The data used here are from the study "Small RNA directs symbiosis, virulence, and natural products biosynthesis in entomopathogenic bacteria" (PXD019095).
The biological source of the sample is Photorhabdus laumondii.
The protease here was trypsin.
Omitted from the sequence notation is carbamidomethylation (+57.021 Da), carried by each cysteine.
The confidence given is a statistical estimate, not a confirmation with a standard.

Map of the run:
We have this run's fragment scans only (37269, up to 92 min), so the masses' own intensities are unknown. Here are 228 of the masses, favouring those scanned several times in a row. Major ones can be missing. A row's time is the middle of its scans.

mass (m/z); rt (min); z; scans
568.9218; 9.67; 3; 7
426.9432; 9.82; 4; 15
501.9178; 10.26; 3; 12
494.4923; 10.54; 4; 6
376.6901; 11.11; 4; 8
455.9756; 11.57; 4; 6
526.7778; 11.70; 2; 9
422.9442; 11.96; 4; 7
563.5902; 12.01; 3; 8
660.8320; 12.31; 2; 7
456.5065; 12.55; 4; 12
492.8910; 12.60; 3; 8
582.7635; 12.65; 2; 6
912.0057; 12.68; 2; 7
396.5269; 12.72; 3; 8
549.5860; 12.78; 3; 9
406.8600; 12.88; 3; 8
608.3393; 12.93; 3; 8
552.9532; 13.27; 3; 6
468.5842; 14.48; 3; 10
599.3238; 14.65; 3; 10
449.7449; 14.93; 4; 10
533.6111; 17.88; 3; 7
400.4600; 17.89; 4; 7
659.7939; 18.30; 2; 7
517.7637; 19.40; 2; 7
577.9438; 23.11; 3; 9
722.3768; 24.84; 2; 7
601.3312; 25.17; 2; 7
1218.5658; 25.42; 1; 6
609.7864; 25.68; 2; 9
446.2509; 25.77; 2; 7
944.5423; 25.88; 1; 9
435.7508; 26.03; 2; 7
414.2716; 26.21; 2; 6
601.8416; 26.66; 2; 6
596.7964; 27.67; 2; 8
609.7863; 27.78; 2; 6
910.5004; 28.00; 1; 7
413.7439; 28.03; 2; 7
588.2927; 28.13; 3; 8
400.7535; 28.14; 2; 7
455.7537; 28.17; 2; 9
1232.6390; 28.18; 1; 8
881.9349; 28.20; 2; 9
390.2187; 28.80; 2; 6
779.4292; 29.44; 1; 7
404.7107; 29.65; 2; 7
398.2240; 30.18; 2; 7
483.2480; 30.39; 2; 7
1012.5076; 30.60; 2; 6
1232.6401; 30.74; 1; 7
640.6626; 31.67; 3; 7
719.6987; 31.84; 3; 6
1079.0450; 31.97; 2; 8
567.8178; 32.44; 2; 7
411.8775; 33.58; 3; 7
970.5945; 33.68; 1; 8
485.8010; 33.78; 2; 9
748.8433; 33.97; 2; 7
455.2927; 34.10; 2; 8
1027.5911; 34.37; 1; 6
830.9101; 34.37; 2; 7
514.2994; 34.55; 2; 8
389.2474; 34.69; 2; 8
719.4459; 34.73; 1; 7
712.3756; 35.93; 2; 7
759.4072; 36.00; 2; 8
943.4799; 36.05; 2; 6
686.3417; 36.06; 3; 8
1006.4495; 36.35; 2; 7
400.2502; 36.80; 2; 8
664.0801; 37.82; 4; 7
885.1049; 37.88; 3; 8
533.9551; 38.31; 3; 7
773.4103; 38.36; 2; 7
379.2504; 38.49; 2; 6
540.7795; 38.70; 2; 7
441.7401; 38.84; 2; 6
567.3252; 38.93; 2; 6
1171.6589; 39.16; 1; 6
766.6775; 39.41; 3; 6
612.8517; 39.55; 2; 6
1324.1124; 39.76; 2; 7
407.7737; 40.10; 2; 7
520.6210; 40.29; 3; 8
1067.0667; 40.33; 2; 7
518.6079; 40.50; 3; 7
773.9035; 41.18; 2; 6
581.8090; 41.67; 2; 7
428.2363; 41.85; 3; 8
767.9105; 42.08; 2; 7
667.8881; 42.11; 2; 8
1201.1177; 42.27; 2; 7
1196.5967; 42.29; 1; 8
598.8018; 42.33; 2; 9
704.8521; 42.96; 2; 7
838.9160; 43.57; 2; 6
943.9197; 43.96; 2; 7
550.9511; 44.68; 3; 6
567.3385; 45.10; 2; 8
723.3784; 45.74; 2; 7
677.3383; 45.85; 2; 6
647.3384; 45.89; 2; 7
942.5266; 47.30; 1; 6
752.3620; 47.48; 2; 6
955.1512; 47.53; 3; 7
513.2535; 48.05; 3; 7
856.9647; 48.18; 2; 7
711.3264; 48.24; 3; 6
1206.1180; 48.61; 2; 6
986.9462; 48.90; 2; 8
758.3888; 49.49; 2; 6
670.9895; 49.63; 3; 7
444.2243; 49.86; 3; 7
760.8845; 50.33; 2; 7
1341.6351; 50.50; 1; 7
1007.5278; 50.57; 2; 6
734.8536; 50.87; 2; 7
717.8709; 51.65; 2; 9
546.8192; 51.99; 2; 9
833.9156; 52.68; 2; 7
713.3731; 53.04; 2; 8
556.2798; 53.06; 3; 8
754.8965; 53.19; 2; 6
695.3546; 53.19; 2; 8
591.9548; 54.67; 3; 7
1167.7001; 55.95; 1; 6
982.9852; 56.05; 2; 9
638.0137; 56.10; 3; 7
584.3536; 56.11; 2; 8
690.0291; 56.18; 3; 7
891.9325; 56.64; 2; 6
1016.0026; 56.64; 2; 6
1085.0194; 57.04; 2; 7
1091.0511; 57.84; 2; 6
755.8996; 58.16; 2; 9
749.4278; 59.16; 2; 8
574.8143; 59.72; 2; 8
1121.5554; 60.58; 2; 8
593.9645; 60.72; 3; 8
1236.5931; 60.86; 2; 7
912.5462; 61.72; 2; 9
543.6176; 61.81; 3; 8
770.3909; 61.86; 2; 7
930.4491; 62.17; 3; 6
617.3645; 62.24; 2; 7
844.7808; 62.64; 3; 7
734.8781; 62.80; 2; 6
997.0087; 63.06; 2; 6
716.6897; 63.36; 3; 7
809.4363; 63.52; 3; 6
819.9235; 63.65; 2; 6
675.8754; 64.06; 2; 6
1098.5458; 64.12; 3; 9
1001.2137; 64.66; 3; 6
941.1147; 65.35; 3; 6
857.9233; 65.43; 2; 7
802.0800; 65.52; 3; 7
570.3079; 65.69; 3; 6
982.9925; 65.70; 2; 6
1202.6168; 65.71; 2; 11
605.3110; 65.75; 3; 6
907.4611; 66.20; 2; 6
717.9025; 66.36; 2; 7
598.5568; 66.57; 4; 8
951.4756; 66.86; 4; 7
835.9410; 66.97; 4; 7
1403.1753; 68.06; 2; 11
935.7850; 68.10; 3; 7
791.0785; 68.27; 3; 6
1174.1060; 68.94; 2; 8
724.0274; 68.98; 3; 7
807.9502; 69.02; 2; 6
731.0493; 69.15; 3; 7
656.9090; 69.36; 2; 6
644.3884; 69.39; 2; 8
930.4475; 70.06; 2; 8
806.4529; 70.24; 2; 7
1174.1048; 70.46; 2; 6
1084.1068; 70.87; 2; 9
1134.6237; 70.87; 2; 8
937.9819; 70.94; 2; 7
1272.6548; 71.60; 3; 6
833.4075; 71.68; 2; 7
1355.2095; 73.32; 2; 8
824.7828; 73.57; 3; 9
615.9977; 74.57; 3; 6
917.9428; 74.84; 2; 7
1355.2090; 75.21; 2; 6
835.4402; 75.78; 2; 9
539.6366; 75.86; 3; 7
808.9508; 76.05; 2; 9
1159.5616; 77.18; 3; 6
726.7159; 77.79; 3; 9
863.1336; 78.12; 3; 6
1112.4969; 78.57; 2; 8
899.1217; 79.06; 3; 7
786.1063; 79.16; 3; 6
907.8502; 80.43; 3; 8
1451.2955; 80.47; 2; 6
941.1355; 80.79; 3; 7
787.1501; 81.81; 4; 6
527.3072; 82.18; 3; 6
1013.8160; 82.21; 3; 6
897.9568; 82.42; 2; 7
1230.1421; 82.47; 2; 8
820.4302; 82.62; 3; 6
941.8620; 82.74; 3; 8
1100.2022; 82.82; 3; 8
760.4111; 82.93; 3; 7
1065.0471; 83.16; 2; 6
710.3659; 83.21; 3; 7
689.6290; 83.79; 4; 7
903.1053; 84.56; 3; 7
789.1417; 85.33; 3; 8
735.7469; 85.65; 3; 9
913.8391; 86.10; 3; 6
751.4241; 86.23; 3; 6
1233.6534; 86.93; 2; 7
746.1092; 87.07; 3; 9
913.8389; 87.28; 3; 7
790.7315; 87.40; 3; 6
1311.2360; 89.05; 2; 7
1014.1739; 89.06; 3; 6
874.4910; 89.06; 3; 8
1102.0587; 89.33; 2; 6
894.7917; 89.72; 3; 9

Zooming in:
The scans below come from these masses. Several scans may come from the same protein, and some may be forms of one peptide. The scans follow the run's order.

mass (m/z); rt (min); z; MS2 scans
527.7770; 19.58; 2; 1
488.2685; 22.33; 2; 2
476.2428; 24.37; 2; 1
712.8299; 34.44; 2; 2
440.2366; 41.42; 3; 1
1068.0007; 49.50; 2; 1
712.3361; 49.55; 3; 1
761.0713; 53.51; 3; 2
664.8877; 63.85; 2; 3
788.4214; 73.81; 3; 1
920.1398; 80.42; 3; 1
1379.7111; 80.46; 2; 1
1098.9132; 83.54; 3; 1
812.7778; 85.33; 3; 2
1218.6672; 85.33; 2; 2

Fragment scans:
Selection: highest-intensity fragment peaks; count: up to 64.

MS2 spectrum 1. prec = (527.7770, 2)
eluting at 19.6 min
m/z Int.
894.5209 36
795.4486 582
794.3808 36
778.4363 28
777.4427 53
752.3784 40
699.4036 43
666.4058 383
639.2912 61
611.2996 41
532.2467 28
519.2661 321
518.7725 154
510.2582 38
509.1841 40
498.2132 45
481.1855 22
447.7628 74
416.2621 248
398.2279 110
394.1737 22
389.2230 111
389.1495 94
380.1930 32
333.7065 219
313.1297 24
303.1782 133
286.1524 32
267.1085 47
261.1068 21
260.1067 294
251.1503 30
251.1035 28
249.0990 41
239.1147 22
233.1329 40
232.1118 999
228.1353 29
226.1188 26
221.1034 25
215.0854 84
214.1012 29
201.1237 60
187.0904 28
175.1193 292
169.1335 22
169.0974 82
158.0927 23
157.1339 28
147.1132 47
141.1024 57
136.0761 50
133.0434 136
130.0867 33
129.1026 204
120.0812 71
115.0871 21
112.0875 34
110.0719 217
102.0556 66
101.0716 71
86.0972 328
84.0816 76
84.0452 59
Proposed peptide: CVEHLLQR
P(correct): 0.99
Competing matches: none close
Protein: Catabolite repressor/activator (cra, A0A6L9JHL9)
Fragment assignments: 175.1193 (y1), 303.1782 (y2), 416.2621 (y3), 666.4058 (y5), 333.7065 (y5++), 795.4486 (y6), 398.2279 (y6++), 894.5209 (y7), 447.7628 (y7++), 260.1067 (b2), 389.1495 (b3), 639.2912 (b5), 752.3784 (b6), 158.0927 (y1-NH3), 286.1524 (y2-NH3), 777.4427 (y6-H2O), 389.2230 (y6-H2O++), 133.0434 (a1), 232.1118 (a2), 611.2996 (a5), 518.7725 (parent-H2O++), 519.2661 (parent-NH3++), 239.1147 (EH-CO internal), 249.0990 (EH-H2O internal), 251.1503 (HL internal), 267.1085 (EH internal), 380.1930 (EHL internal), 84.0452 (immonium E-H2O), 86.0972 (immonium L/I), 101.0716 (immonium Q), 102.0556 (immonium E), 110.0719 (immonium H), 112.0875 (immonium R-NH3), 261.1068 (b2 13C), 778.4363 (y6-H2O 13C)

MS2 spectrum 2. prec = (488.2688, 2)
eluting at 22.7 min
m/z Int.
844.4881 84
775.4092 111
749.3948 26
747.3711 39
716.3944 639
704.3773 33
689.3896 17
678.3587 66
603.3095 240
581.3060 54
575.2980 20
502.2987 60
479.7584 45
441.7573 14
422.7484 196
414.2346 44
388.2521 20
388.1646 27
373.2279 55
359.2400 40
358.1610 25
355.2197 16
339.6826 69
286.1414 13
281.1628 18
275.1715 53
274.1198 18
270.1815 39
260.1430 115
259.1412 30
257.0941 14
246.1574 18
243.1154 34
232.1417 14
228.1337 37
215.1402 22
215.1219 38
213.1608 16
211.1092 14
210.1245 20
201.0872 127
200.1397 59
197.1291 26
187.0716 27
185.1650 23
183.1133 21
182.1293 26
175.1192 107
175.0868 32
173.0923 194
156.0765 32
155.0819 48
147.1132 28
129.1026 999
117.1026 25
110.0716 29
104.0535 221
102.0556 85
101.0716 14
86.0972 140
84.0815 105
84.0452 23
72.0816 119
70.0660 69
Proposed peptide: MKLDEIAR
P(correct): 0.90
Competing matches: none close
Protein: Catabolite repressor/activator (cra, A0A6L9JHL9)
Fragment assignments: 175.1192 (y1), 246.1574 (y2), 359.2400 (y3), 603.3095 (y5), 716.3944 (y6), 844.4881 (y7), 422.7484 (y7++), 260.1430 (b2), 373.2279 (b3), 414.2346 (y7-NH3++), 243.1154 (b2-NH3), 355.2197 (b3-H2O), 479.7584 (parent-NH3++), 358.1610 (LDE internal), 84.0452 (immonium E-H2O), 84.0815 (immonium K-NH3), 86.0972 (immonium L/I), 102.0556 (immonium E), 104.0535 (immonium M)

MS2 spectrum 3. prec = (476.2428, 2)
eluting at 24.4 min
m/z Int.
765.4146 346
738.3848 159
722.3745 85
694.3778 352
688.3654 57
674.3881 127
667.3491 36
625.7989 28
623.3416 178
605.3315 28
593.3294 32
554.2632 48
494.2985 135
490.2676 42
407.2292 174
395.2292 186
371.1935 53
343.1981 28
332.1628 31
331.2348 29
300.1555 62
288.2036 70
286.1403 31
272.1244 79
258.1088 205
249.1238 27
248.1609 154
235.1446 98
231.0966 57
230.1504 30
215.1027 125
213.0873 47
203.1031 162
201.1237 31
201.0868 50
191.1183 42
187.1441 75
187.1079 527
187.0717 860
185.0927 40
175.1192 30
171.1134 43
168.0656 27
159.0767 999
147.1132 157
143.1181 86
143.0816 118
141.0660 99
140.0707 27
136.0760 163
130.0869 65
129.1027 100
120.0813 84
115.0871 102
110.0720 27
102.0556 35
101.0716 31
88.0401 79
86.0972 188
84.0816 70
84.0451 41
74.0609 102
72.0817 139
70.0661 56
Proposed peptide: DAAAEVFTK
P(correct): 0.99
Competing matches: none close
Protein: Catabolite repressor/activator (cra, A0A6L9JHL9)
Fragment assignments: 147.1132 (y1), 248.1609 (y2), 395.2292 (y3), 494.2985 (y4), 623.3416 (y5), 694.3778 (y6), 765.4146 (y7), 187.0717 (b2), 258.1088 (b3), 129.1027 (y1-H2O), 130.0869 (y1-NH3), 230.1504 (y2-H2O), 605.3315 (y5-H2O), 88.0401 (a1), 159.0767 (a2), 115.0871 (AA-CO internal), 143.0816 (AA internal), 201.0868 (AE internal), 249.1238 (FT internal), 272.1244 (AAE internal), 300.1555 (AEV internal), 371.1935 (AAEV internal), 72.0817 (immonium V), 74.0609 (immonium T), 84.0451 (immonium E-H2O), 84.0816 (immonium K-NH3), 102.0556 (immonium E), 120.0813 (immonium F)

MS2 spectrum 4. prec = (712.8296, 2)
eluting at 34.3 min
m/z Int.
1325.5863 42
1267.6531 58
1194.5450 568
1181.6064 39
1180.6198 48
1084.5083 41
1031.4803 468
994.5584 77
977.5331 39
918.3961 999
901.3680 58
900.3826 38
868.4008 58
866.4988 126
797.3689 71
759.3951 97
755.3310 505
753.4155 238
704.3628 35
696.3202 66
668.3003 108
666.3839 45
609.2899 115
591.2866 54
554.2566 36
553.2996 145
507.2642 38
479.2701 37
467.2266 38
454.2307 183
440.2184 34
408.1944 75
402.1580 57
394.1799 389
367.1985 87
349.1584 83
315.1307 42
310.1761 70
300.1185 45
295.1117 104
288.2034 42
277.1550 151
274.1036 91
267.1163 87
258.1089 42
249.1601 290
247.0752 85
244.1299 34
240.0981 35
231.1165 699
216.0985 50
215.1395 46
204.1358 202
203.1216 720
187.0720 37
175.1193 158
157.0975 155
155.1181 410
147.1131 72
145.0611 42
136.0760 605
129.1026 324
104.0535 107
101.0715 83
Proposed peptide: VMYLYSNSYER
P(correct): 0.99
Competing matches: none close
Protein: Catabolite repressor/activator (cra, A0A6L9JHL9)
Fragment assignments: 175.1193 (y1), 467.2266 (y3), 554.2566 (y4), 668.3003 (y5), 755.3310 (y6), 918.3961 (y7), 1031.4803 (y8), 1194.5450 (y9), 1325.5863 (y10), 231.1165 (b2), 394.1799 (b3), 507.2642 (b4), 900.3826 (y7-H2O), 901.3680 (y7-NH3), 203.1216 (a2), 479.2701 (a4), 249.1601 (YL-CO internal), 267.1163 (MY-CO internal), 277.1550 (YL internal), 295.1117 (MY internal), 408.1944 (MYL internal), 440.2184 (YLY internal), 104.0535 (immonium M), 136.0760 (immonium Y)

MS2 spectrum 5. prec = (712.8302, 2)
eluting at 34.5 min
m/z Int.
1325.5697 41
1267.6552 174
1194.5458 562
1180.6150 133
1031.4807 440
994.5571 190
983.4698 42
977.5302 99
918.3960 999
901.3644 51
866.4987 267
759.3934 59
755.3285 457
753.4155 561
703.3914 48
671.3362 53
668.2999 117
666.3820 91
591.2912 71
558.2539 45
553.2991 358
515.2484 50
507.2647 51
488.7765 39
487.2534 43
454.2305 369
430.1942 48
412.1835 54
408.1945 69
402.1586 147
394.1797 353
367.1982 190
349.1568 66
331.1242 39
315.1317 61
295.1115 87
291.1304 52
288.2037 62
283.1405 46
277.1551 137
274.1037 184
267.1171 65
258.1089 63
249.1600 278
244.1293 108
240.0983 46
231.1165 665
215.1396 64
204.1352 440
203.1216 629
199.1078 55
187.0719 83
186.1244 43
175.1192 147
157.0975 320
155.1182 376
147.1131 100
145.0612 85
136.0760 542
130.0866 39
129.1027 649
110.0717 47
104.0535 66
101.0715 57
The same precursor as scan 4 and at about the same time. The peaks in common include scan 4's b3, b4, y1, y5, y6, y7, y8 and y9.
Proposed peptide: VMYLYSNSYER
P(correct): 0.99
Competing matches: none close
Protein: Catabolite repressor/activator (cra, A0A6L9JHL9)
Fragment assignments: 175.1192 (y1), 668.2999 (y5), 755.3285 (y6), 918.3960 (y7), 1031.4807 (y8), 1194.5458 (y9), 231.1165 (b2), 394.1797 (b3), 507.2647 (b4), 901.3644 (y7-NH3), 203.1216 (a2), 249.1600 (YL-CO internal), 267.1171 (MY-CO internal), 277.1551 (YL internal), 295.1115 (MY internal), 408.1945 (MYL internal), 104.0535 (immonium M), 136.0760 (immonium Y)

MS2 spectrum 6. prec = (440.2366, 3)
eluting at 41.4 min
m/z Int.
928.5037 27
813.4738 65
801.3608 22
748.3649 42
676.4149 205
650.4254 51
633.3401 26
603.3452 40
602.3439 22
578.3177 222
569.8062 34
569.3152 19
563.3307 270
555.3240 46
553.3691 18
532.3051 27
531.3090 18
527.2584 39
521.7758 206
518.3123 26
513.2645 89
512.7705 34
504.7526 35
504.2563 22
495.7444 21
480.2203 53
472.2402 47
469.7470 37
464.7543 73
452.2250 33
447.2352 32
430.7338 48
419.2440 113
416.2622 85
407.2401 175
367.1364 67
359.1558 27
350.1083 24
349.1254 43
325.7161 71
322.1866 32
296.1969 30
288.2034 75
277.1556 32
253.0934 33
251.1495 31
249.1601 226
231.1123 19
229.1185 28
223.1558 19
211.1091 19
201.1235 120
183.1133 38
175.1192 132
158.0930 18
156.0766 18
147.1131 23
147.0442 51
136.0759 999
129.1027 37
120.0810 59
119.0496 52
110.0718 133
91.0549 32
Proposed peptide: YLNDHLFQIR
P(correct): 0.99
Competing matches: none close
Protein: 6-phospho-beta-glucosidase (ascB, A0A6L9JKX6)
Fragment assignments: 175.1192 (y1), 288.2034 (y2), 416.2622 (y3), 563.3307 (y4), 676.4149 (y5), 813.4738 (y6), 407.2401 (y6++), 928.5037 (y7), 464.7543 (y7++), 521.7758 (y8++), 578.3177 (y9++), 277.1556 (b2), 452.2250 (b7++), 158.0930 (y1-NH3), 512.7705 (y8-H2O++), 513.2645 (y8-NH3++), 569.3152 (y9-H2O++), 569.8062 (y9-NH3++), 249.1601 (a2), 223.1558 (HL-CO internal), 251.1495 (HL internal), 253.0934 (DH internal), 367.1364 (NDH internal), 480.2203 (LNDH internal), 110.0718 (immonium H), 120.0810 (immonium F), 136.0759 (immonium Y)

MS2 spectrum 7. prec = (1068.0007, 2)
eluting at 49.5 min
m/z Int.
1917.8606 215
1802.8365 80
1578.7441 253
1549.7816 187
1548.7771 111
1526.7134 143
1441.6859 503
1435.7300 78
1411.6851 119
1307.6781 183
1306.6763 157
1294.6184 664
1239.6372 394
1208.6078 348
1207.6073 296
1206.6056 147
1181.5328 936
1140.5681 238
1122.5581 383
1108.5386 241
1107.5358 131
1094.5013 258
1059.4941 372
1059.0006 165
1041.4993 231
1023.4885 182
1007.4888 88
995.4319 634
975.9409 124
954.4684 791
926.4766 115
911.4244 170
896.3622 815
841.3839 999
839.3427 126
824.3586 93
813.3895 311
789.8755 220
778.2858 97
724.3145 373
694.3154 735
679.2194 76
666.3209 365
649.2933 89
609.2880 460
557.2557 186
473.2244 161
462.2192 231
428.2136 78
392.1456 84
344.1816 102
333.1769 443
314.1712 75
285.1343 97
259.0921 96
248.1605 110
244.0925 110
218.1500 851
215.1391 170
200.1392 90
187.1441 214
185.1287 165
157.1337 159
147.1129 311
Proposed peptide: ALENEHFISVVGDDFEDAK
P(correct): 0.99
Competing matches: none close
Protein: Catabolite repressor/activator (cra, A0A6L9JHL9)
Fragment assignments: 147.1129 (y1), 218.1500 (y2), 333.1769 (y3), 462.2192 (y4), 609.2880 (y5), 724.3145 (y6), 839.3427 (y7), 896.3622 (y8), 995.4319 (y9), 1094.5013 (y10), 1181.5328 (y11), 1294.6184 (y12), 1441.6859 (y13), 1578.7441 (y14), 789.8755 (y14++), 911.4244 (y16++), 975.9409 (y17++), 185.1287 (b2), 314.1712 (b3), 428.2136 (b4), 557.2557 (b5), 694.3154 (b6), 841.3839 (b7), 954.4684 (b8), 1041.4993 (b9), 1140.5681 (b10), 1239.6372 (b11), 1411.6851 (b13), 1526.7134 (b14), 1802.8365 (b16), 1917.8606 (b17), 200.1392 (y2-H2O), 824.3586 (b7-NH3), 1023.4885 (b9-H2O), 1122.5581 (b10-H2O), 157.1337 (a2), 666.3209 (a6), 813.3895 (a7), 926.4766 (a8), 1059.0006 (parent-H2O++), 1059.4941 (parent-NH3++), 244.0925 (EN internal), 285.1343 (HF internal), 392.1456 (DFE internal)
Apparently also in the isolation window: TIEELNQVVTEQQMEITK, 2+, precursor 1067.04. Ions: 215.1391 (b2), 248.1605 (y2), 344.1816 (b3), 473.2244 (b4), 1107.5358 (y9), 1206.6056 (y10)

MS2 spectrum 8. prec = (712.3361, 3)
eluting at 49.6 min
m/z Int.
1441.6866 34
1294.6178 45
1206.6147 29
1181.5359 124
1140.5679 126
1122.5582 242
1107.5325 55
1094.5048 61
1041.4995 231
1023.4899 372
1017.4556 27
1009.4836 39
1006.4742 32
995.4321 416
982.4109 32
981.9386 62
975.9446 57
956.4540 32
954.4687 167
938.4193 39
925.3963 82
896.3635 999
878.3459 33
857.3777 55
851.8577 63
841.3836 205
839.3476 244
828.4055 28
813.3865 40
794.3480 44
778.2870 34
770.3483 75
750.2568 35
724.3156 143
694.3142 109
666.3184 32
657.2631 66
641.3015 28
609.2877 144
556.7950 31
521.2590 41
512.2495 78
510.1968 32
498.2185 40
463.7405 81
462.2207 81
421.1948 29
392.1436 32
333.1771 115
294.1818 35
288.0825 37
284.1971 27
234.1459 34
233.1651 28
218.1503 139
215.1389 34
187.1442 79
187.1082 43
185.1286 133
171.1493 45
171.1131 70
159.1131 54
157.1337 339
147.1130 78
Same neutral mass as scan 7, at another charge and at about the same time. Shared peaks include scan 7's y7, y8, y9, y10, y11, y12, y13 and y17++.
Proposed peptide: ALENEHFISVVGDDFEDAK
P(correct): 0.99
Competing matches: none close
Protein: Catabolite repressor/activator (cra, A0A6L9JHL9)
Fragment assignments: 147.1130 (y1), 218.1503 (y2), 333.1771 (y3), 462.2207 (y4), 609.2877 (y5), 724.3156 (y6), 839.3476 (y7), 896.3635 (y8), 995.4321 (y9), 498.2185 (y9++), 1094.5048 (y10), 1181.5359 (y11), 1294.6178 (y12), 1441.6866 (y13), 975.9446 (y17++), 185.1286 (b2), 694.3142 (b6), 841.3836 (b7), 421.1948 (b7++), 954.4687 (b8), 1041.4995 (b9), 521.2590 (b9++), 1140.5679 (b10), 878.3459 (y8-H2O), 1023.4899 (b9-H2O), 512.2495 (b9-H2O++), 1122.5582 (b10-H2O), 157.1337 (a2), 666.3184 (a6), 813.3865 (a7), 159.1131 (SV-CO internal), 187.1082 (SV internal), 288.0825 (GDD internal), 392.1436 (DFE internal), 510.1968 (ENEH internal)

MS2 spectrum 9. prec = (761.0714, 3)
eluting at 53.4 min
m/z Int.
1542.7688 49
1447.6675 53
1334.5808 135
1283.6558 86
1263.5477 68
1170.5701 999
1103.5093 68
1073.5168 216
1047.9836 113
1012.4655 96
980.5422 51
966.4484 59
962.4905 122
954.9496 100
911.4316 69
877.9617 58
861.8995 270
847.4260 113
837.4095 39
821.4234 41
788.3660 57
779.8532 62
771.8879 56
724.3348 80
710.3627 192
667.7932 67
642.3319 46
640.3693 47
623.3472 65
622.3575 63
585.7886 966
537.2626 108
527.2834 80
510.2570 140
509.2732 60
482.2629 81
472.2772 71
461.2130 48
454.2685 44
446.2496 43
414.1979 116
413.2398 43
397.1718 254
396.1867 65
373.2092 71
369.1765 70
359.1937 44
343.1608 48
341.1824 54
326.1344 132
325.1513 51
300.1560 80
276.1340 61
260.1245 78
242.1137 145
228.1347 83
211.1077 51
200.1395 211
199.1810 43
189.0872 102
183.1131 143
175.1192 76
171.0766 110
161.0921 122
Proposed peptide: QVDAIIVSTALPPEHPFYQR
P(correct): 0.99
Competing matches: none close
Protein: Catabolite repressor/activator (cra, A0A6L9JHL9)
Fragment assignments: 175.1192 (y1), 710.3627 (y5), 847.4260 (y6), 1073.5168 (y8), 537.2626 (y8++), 1170.5701 (y9), 585.7886 (y9++), 1283.6558 (y10), 642.3319 (y10++), 1542.7688 (y13), 771.8879 (y13++), 821.4234 (y14++), 877.9617 (y15++), 228.1347 (b2), 343.1608 (b3), 414.1979 (b4), 527.2834 (b5), 640.3693 (b6), 211.1077 (b2-NH3), 325.1513 (b3-H2O), 326.1344 (b3-NH3), 396.1867 (b4-H2O), 397.1718 (b4-NH3), 509.2732 (b5-H2O), 510.2570 (b5-NH3), 622.3575 (b6-H2O), 980.5422 (b10-H2O), 200.1395 (a2), 161.0921 (ST-CO internal), 171.0766 (ST-H2O internal), 189.0872 (ST internal), 242.1137 (STA-H2O internal), 260.1245 (STA internal), 300.1560 (DAI internal), 359.1937 (VSTA internal), 373.2092 (STAL internal), 413.2398 (DAII internal), 461.2130 (PPEH internal)

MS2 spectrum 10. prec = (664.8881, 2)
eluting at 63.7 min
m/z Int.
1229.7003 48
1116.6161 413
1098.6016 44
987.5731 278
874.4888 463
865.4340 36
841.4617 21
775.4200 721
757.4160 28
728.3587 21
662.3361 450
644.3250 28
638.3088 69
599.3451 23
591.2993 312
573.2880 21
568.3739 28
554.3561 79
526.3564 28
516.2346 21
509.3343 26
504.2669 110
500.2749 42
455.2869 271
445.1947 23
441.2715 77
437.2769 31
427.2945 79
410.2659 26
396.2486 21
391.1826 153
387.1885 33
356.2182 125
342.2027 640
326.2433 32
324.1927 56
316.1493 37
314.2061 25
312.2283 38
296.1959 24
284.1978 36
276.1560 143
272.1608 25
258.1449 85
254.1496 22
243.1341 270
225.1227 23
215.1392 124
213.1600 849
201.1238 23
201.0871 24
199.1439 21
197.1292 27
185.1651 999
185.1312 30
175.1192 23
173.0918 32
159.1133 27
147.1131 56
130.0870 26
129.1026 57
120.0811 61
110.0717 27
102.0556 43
Proposed peptide: VLELVLASLDEK
P(correct): 0.99
Competing matches: none close
Protein: Catabolite repressor/activator (cra, A0A6L9JHL9)
Fragment assignments: 147.1131 (y1), 276.1560 (y2), 391.1826 (y3), 504.2669 (y4), 591.2993 (y5), 662.3361 (y6), 775.4200 (y7), 874.4888 (y8), 987.5731 (y9), 1116.6161 (y10), 1229.7003 (y11), 213.1600 (b2), 342.2027 (b3), 455.2869 (b4), 554.3561 (b5), 129.1026 (y1-H2O), 130.0870 (y1-NH3), 258.1449 (y2-H2O), 573.2880 (y5-H2O), 644.3250 (y6-H2O), 757.4160 (y7-H2O), 1098.6016 (y10-H2O), 324.1927 (b3-H2O), 437.2769 (b4-H2O), 185.1651 (a2), 314.2061 (a3), 427.2945 (a4), 526.3564 (a5), 185.1312 (LA internal), 201.1238 (SL internal), 215.1392 (LE-CO internal), 225.1227 (LE-H2O internal), 243.1341 (LE internal), 254.1496 (LAS-H2O internal), 272.1608 (LAS internal), 284.1978 (VLA internal), 316.1493 (SLD internal), 326.2433 (LVL internal), 356.2182 (LEL internal), 387.1885 (ASLD internal), 445.1947 (SLDE internal), 102.0556 (immonium E)

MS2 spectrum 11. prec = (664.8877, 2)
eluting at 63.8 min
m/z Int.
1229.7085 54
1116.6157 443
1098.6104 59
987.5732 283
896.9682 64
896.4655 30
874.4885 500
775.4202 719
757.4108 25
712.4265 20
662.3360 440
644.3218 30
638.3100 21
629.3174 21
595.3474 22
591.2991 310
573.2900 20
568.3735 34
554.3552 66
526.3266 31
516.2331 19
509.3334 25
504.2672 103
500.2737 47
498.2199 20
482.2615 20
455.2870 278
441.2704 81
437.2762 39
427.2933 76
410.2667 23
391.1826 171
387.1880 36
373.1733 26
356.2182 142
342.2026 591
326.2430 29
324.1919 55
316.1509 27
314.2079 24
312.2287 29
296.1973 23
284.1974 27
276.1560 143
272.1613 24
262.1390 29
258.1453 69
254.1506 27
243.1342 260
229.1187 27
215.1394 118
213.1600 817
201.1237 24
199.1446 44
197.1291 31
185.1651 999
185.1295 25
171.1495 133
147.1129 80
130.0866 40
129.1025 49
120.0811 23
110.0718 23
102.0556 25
Same precursor as scan 10 and at about the same time. Shared peaks include scan 10's y4, y5, y6, y7, y8, y9, y10 and y11.
Proposed peptide: VLELVLASLDEK
P(correct): 0.99
Competing matches: none close
Protein: Catabolite repressor/activator (cra, A0A6L9JHL9)
Fragment assignments: 147.1129 (y1), 276.1560 (y2), 391.1826 (y3), 504.2672 (y4), 591.2991 (y5), 662.3360 (y6), 775.4202 (y7), 874.4885 (y8), 987.5732 (y9), 1116.6157 (y10), 1229.7085 (y11), 213.1600 (b2), 342.2026 (b3), 455.2870 (b4), 554.3552 (b5), 129.1025 (y1-H2O), 130.0866 (y1-NH3), 258.1453 (y2-H2O), 373.1733 (y3-H2O), 573.2900 (y5-H2O), 644.3218 (y6-H2O), 757.4108 (y7-H2O), 1098.6104 (y10-H2O), 324.1919 (b3-H2O), 437.2762 (b4-H2O), 185.1651 (a2), 314.2079 (a3), 427.2933 (a4), 185.1295 (LA internal), 201.1237 (SL internal), 215.1394 (LE-CO internal), 229.1187 (LD internal), 243.1342 (LE internal), 254.1506 (LAS-H2O internal), 272.1613 (LAS internal), 284.1974 (VLA internal), 316.1509 (SLD internal), 326.2430 (LVL internal), 356.2182 (LEL internal), 387.1880 (ASLD internal), 102.0556 (immonium E)

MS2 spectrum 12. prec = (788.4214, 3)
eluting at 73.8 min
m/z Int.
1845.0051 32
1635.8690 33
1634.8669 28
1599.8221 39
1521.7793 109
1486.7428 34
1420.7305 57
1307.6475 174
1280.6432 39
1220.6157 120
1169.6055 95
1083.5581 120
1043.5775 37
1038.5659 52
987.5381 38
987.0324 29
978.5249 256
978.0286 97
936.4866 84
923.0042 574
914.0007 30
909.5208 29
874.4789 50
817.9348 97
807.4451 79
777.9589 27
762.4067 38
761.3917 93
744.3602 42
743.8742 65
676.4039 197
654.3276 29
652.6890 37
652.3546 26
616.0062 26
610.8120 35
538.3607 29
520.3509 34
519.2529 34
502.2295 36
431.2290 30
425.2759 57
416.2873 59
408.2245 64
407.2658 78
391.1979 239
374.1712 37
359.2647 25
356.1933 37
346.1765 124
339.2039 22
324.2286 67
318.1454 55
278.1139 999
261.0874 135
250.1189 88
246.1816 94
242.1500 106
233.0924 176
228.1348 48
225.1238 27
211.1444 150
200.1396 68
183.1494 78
Proposed peptide: YNIQPLITLSHFEMPYGLVK
P(correct): 0.99
Competing matches: none close
Protein: 6-phospho-beta-glucosidase (ascB, A0A6L9JKX6)
Fragment assignments: 246.1816 (y2), 359.2647 (y3), 416.2873 (y4), 676.4039 (y6), 807.4451 (y7), 936.4866 (y8), 1083.5581 (y9), 1220.6157 (y10), 610.8120 (y10++), 1307.6475 (y11), 654.3276 (y11++), 1420.7305 (y12), 1521.7793 (y13), 761.3917 (y13++), 1634.8669 (y14), 817.9348 (y14++), 874.4789 (y15++), 1845.0051 (y16), 923.0042 (y16++), 987.0324 (y17++), 1043.5775 (y18++), 278.1139 (b2), 391.1979 (b3), 519.2529 (b4), 914.0007 (y16-H2O++), 978.0286 (y17-H2O++), 978.5249 (y17-NH3++), 261.0874 (b2-NH3), 374.1712 (b3-NH3), 502.2295 (b4-NH3), 250.1189 (a2), 183.1494 (PL-CO internal), 200.1396 (NI-CO internal), 211.1444 (PL internal), 228.1348 (NI internal), 242.1500 (IQ internal), 318.1454 (PYG internal), 324.2286 (PLI internal), 339.2039 (IQP internal), 356.1933 (NIQ internal), 425.2759 (PLIT internal), 431.2290 (PYGL internal), 538.3607 (PLITL internal), 987.5381 (y17++ 13C), 1635.8690 (y14 13C)

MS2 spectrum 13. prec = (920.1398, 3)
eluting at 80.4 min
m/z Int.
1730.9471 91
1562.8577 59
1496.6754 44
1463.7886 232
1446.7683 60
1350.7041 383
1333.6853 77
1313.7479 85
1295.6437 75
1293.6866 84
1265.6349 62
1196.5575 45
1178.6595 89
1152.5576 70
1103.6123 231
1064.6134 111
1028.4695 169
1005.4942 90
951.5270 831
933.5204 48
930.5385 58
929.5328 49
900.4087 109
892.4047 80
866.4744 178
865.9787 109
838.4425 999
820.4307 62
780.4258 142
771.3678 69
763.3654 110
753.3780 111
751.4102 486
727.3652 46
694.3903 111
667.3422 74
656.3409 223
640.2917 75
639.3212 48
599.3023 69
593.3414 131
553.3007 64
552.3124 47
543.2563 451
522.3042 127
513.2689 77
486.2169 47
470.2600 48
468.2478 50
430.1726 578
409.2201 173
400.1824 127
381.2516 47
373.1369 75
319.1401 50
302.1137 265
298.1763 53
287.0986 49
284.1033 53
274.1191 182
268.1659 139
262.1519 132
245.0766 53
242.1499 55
Proposed peptide: DWQLLDEQPAVLGDNLLSGTALFSR
P(correct): 0.99
Competing matches: none close
Protein: DUF1795 domain-containing protein (GPY51_15630, A0A6L9JR20)
Fragment assignments: 262.1519 (y2), 409.2201 (y3), 522.3042 (y4), 593.3414 (y5), 694.3903 (y6), 751.4102 (y7), 838.4425 (y8), 951.5270 (y9), 1064.6134 (y10), 1178.6595 (y11), 1293.6866 (y12), 1350.7041 (y13), 1463.7886 (y14), 1562.8577 (y15), 1730.9471 (y17), 865.9787 (y17++), 302.1137 (b2), 430.1726 (b3), 543.2563 (b4), 656.3409 (b5), 771.3678 (b6), 900.4087 (b7), 1028.4695 (b8), 1196.5575 (b10), 820.4307 (y8-H2O), 933.5204 (y9-H2O), 1333.6853 (y13-NH3), 667.3422 (y13-NH3++), 1446.7683 (y14-NH3), 284.1033 (b2-H2O), 639.3212 (b5-NH3), 274.1191 (a2), 242.1499 (QL internal), 245.0766 (DE internal), 268.1659 (PAV internal), 287.0986 (GDN internal), 373.1369 (DEQ internal), 381.2516 (PAVL internal), 400.1824 (LGDN internal), 470.2600 (QLLD internal), 486.2169 (LDEQ internal), 553.3007 (PAVLGD internal), 866.4744 (y17++ 13C)

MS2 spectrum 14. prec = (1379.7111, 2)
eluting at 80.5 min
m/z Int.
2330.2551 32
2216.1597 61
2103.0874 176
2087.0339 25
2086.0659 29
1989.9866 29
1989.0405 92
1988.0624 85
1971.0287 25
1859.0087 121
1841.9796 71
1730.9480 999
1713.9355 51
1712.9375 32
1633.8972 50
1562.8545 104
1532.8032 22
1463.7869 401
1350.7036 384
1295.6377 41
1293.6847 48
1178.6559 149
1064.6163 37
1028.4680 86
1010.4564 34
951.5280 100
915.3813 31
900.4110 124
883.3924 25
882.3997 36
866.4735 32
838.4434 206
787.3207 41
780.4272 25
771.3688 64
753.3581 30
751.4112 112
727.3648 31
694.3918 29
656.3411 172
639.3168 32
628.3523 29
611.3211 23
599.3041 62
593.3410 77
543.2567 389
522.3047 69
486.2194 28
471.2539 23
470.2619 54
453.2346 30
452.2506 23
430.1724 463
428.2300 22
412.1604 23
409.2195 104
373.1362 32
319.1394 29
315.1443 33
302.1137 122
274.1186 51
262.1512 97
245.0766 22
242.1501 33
The same neutral mass as scan 13, at another charge and at about the same time. Recurring here: that scan's y9, y10, y11, y12, y13, y14, y15 and y17.
Proposed peptide: DWQLLDEQPAVLGDNLLSGTALFSR
P(correct): 0.99
Competing matches: none close
Protein: DUF1795 domain-containing protein (GPY51_15630, A0A6L9JR20)
Fragment assignments: 262.1512 (y2), 409.2195 (y3), 522.3047 (y4), 593.3410 (y5), 694.3918 (y6), 751.4112 (y7), 838.4434 (y8), 951.5280 (y9), 1064.6163 (y10), 1178.6559 (y11), 1293.6847 (y12), 1350.7036 (y13), 1463.7869 (y14), 1562.8545 (y15), 1633.8972 (y16), 1730.9480 (y17), 1859.0087 (y18), 1988.0624 (y19), 2103.0874 (y20), 2216.1597 (y21), 302.1137 (b2), 430.1724 (b3), 543.2567 (b4), 656.3411 (b5), 771.3688 (b6), 900.4110 (b7), 1028.4680 (b8), 1295.6377 (b11), 1712.9375 (y17-H2O), 1713.9355 (y17-NH3), 1841.9796 (y18-NH3), 1971.0287 (y19-NH3), 2086.0659 (y20-NH3), 412.1604 (b3-H2O), 639.3168 (b5-NH3), 753.3581 (b6-H2O), 882.3997 (b7-H2O), 883.3924 (b7-NH3), 1010.4564 (b8-H2O), 1989.9866 (b18-H2O), 274.1186 (a2), 628.3523 (a5), 242.1501 (QL internal), 245.0766 (DE internal), 315.1443 (WQ internal), 373.1362 (DEQ internal), 428.2300 (WQL internal), 470.2619 (QLLD internal), 486.2194 (LDEQ internal), 1989.0405 (y19 13C)

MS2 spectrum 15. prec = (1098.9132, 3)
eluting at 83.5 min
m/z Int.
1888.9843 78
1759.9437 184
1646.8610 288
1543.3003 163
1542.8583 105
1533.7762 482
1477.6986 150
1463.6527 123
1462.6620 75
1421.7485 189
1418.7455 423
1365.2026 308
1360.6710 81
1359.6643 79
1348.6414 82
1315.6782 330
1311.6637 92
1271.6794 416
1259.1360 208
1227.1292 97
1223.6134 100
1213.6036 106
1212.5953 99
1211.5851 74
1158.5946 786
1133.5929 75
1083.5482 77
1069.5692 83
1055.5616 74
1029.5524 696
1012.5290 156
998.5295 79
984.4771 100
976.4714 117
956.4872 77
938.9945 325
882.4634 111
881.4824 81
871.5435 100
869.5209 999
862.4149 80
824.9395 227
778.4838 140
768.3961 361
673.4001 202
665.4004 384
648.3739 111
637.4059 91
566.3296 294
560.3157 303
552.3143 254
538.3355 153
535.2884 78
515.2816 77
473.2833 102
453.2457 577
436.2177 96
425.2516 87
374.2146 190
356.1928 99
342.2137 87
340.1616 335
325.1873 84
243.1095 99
Proposed peptide: LPNQLVIATFGDHELLDFLECPVLSVAQR
P(correct): 0.99
Competing matches: none close
Protein: Catabolite repressor/activator (cra, A0A6L9JHL9)
Fragment assignments: 374.2146 (y3), 473.2833 (y4), 560.3157 (y5), 673.4001 (y6), 869.5209 (y8), 1029.5524 (y9), 515.2816 (y9++), 1158.5946 (y10), 1271.6794 (y11), 1418.7455 (y12), 1533.7762 (y13), 1646.8610 (y14), 1759.9437 (y15), 1888.9843 (y16), 1223.6134 (y21++), 1259.1360 (y22++), 1315.6782 (y23++), 1365.2026 (y24++), 1421.7485 (y25++), 325.1873 (b3), 453.2457 (b4), 566.3296 (b5), 665.4004 (b6), 778.4838 (b7), 768.3961 (b14++), 824.9395 (b15++), 881.4824 (b16++), 938.9945 (b17++), 1012.5290 (b18++), 1133.5929 (b20++), 1213.6036 (b21++), 1311.6637 (b23++), 436.2177 (b4-NH3), 648.3739 (b6-NH3), 425.2516 (a4), 538.3355 (a5), 637.4059 (a6), 243.1095 (NQ internal), 340.1616 (PNQ internal), 356.1928 (NQL internal), 552.3143 (PNQLV internal)

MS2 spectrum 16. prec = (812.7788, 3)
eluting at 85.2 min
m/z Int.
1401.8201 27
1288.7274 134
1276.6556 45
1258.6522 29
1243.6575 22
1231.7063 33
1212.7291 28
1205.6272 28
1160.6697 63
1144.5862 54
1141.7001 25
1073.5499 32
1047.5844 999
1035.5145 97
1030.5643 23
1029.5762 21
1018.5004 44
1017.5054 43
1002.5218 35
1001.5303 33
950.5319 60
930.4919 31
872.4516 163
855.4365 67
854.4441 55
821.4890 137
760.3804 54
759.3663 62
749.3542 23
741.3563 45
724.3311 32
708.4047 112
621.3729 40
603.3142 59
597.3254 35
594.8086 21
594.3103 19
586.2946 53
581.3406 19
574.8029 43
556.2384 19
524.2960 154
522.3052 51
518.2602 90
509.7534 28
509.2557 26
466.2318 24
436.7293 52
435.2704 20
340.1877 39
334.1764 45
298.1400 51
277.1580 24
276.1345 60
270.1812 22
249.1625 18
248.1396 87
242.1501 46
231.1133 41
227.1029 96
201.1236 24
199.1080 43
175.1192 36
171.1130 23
Proposed peptide: QFPAESVLYLGALPELSVSFLR
P(correct): 0.99
Competing matches: none close
Protein: Catabolite repressor/activator (cra, A0A6L9JHL9)
Fragment assignments: 175.1192 (y1), 435.2704 (y3), 522.3052 (y4), 621.3729 (y5), 708.4047 (y6), 821.4890 (y7), 950.5319 (y8), 1047.5844 (y9), 524.2960 (y9++), 1160.6697 (y10), 1231.7063 (y11), 1288.7274 (y12), 1401.8201 (y13), 276.1345 (b2), 759.3663 (b7), 872.4516 (b8), 1035.5145 (b9), 1205.6272 (b11), 1276.6556 (b12), 1029.5762 (y9-H2O), 1030.5643 (y9-NH3), 556.2384 (b5-NH3), 741.3563 (b7-H2O), 854.4441 (b8-H2O), 1017.5054 (b9-H2O), 1258.6522 (b12-H2O), 248.1396 (a2), 171.1130 (LG internal), 199.1080 (PE-CO internal), 201.1236 (LS internal), 227.1029 (PE internal), 242.1501 (LGA internal), 249.1625 (LY-CO internal), 277.1580 (LY internal), 298.1400 (PAE internal), 334.1764 (YLG internal), 340.1877 (LPE internal), 597.3254 (PAESVL internal), 760.3804 (b7 13C), 1018.5004 (b9-H2O 13C)

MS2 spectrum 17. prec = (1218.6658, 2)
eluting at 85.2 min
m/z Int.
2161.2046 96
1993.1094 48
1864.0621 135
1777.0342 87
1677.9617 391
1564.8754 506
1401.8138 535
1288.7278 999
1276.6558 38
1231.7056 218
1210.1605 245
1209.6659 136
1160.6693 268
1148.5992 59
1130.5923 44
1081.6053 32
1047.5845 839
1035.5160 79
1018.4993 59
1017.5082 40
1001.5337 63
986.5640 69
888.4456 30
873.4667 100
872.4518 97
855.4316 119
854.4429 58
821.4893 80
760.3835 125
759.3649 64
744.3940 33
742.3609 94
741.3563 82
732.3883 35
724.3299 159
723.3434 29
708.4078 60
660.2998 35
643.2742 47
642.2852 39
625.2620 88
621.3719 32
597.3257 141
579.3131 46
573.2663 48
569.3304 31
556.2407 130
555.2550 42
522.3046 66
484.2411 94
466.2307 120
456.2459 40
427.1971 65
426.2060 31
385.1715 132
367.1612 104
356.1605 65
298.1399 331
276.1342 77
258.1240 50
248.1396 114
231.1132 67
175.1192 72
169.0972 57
The same neutral mass as scan 16, in a different charge state and at about the same time. Shared peaks include scan 16's y5, y6, y7, y9, y10, y11, y12 and y13.
Proposed peptide: QFPAESVLYLGALPELSVSFLR
P(correct): 0.99
Competing matches: none close
Protein: Catabolite repressor/activator (cra, A0A6L9JHL9)
Fragment assignments: 175.1192 (y1), 522.3046 (y4), 621.3719 (y5), 708.4078 (y6), 821.4893 (y7), 1047.5845 (y9), 1160.6693 (y10), 1231.7056 (y11), 1288.7278 (y12), 1401.8138 (y13), 1564.8754 (y14), 1677.9617 (y15), 1777.0342 (y16), 1864.0621 (y17), 1993.1094 (y18), 2161.2046 (y20), 276.1342 (b2), 573.2663 (b5), 660.2998 (b6), 759.3649 (b7), 872.4518 (b8), 1035.5160 (b9), 1148.5992 (b10), 1276.6558 (b12), 258.1240 (b2-H2O), 356.1605 (b3-NH3), 427.1971 (b4-NH3), 555.2550 (b5-H2O), 556.2407 (b5-NH3), 642.2852 (b6-H2O), 643.2742 (b6-NH3), 741.3563 (b7-H2O), 854.4429 (b8-H2O), 855.4316 (b8-NH3), 1017.5082 (b9-H2O), 1130.5923 (b10-H2O), 248.1396 (a2), 1209.6659 (parent-H2O++), 1210.1605 (parent-NH3++), 169.0972 (PA internal), 298.1399 (PAE internal), 385.1715 (PAES internal), 484.2411 (PAESV internal), 597.3257 (PAESVL internal), 873.4667 (b8 13C)

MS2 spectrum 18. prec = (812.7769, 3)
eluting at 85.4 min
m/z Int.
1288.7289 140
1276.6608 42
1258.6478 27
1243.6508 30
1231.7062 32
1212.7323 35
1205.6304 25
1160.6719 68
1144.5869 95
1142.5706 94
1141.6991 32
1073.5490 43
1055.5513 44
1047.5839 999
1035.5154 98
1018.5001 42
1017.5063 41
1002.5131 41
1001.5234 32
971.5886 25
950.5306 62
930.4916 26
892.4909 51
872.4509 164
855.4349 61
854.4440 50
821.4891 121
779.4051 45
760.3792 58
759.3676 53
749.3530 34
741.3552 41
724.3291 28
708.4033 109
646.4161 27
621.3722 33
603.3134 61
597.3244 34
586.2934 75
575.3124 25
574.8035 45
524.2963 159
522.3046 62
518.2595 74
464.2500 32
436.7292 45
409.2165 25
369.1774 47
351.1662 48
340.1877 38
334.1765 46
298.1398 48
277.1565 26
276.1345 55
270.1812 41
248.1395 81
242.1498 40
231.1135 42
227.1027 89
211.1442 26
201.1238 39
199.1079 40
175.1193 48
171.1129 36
The same precursor as scan 16 and at about the same time. Shared peaks include scan 16's y6, y7, y8, y9, y9++, y10, y11 and y12.
Proposed peptide: QFPAESVLYLGALPELSVSFLR
P(correct): 0.99
Competing matches: none close
Protein: Catabolite repressor/activator (cra, A0A6L9JHL9)
Fragment assignments: 175.1193 (y1), 522.3046 (y4), 621.3722 (y5), 708.4033 (y6), 821.4891 (y7), 950.5306 (y8), 1047.5839 (y9), 524.2963 (y9++), 1160.6719 (y10), 1231.7062 (y11), 1288.7289 (y12), 276.1345 (b2), 759.3676 (b7), 872.4509 (b8), 1035.5154 (b9), 1205.6304 (b11), 1276.6608 (b12), 741.3552 (b7-H2O), 854.4440 (b8-H2O), 1017.5063 (b9-H2O), 1258.6478 (b12-H2O), 248.1395 (a2), 171.1129 (LG internal), 199.1079 (PE-CO internal), 201.1238 (LS internal), 211.1442 (LP internal), 227.1027 (PE internal), 242.1498 (LGA internal), 277.1565 (LY internal), 298.1398 (PAE internal), 334.1765 (YLG internal), 340.1877 (LPE internal), 597.3244 (PAESVL internal), 1018.5001 (b9-H2O 13C)

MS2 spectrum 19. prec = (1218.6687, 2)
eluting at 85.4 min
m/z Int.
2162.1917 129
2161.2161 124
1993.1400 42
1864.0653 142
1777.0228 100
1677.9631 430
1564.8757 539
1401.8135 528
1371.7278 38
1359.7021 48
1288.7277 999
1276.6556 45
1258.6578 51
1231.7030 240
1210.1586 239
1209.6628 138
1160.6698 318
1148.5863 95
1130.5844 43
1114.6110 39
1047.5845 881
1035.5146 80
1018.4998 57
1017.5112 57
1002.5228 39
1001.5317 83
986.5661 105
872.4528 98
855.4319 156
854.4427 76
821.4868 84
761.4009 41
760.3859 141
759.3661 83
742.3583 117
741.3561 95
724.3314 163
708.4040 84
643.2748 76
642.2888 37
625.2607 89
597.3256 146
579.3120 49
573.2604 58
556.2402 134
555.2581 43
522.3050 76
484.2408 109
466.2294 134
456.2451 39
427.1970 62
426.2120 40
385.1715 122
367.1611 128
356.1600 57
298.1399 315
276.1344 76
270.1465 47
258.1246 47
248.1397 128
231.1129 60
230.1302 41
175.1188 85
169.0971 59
The same precursor as scan 17 and at about the same time. The peaks in common include that scan's y11, y12, y13, y14, y15, y16, y17 and y20.
Proposed peptide: QFPAESVLYLGALPELSVSFLR
P(correct): 0.99
Competing matches: none close
Protein: Catabolite repressor/activator (cra, A0A6L9JHL9)
Fragment assignments: 175.1188 (y1), 522.3050 (y4), 708.4040 (y6), 821.4868 (y7), 1047.5845 (y9), 1160.6698 (y10), 1231.7030 (y11), 1288.7277 (y12), 1401.8135 (y13), 1564.8757 (y14), 1677.9631 (y15), 1777.0228 (y16), 1864.0653 (y17), 2161.2161 (y20), 276.1344 (b2), 573.2604 (b5), 759.3661 (b7), 872.4528 (b8), 1035.5146 (b9), 1148.5863 (b10), 1276.6556 (b12), 258.1246 (b2-H2O), 356.1600 (b3-NH3), 426.2120 (b4-H2O), 427.1970 (b4-NH3), 555.2581 (b5-H2O), 556.2402 (b5-NH3), 642.2888 (b6-H2O), 643.2748 (b6-NH3), 741.3561 (b7-H2O), 854.4427 (b8-H2O), 855.4319 (b8-NH3), 1017.5112 (b9-H2O), 1018.4998 (b9-NH3), 1130.5844 (b10-H2O), 1258.6578 (b12-H2O), 1371.7278 (b13-H2O), 248.1397 (a2), 1209.6628 (parent-H2O++), 1210.1586 (parent-NH3++), 169.0971 (PA internal), 298.1399 (PAE internal), 385.1715 (PAES internal), 484.2408 (PAESV internal), 597.3256 (PAESVL internal), 2162.1917 (y20 13C)

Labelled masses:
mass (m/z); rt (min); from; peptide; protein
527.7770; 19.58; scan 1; CVEHLLQR; cra
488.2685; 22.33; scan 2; MKLDEIAR; cra
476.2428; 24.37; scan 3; DAAAEVFTK; cra
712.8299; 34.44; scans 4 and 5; VMYLYSNSYER; cra
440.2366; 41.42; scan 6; YLNDHLFQIR; ascB
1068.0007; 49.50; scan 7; ALENEHFISVVGDDFEDAK; cra
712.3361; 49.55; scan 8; ALENEHFISVVGDDFEDAK; cra
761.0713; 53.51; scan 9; QVDAIIVSTALPPEHPFYQR; cra
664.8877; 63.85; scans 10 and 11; VLELVLASLDEK; cra
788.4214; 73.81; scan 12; YNIQPLITLSHFEMPYGLVK; ascB
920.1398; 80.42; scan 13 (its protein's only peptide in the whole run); DWQLLDEQPAVLGDNLLSGTALFSR; DUF1795 domain-containing protein (A0A6L9JR20) (rests on one peptide)
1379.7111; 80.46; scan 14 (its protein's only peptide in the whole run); DWQLLDEQPAVLGDNLLSGTALFSR; DUF1795 domain-containing protein (A0A6L9JR20) (rests on one peptide)
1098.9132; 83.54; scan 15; LPNQLVIATFGDHELLDFLECPVLSVAQR; cra
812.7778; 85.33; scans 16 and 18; QFPAESVLYLGALPELSVSFLR; cra
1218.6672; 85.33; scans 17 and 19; QFPAESVLYLGALPELSVSFLR; cra

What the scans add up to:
- Scans 1, 2, 3, 4, 5, 7, 8, 9, 10, 11, 15, 16, 17, 18 and 19: 9 peptides of Catabolite repressor/activator (cra, A0A6L9JHL9). These scans cover residues 1-8, 109-136, 150-168, 176-197, 212-231, 264-292 and 300-311 of its 335 residues.
- Scans 6 and 12: 2 peptides of 6-phospho-beta-glucosidase (ascB, A0A6L9JKX6). These scans cover residues 117-136 and 384-393 of its 473 residues.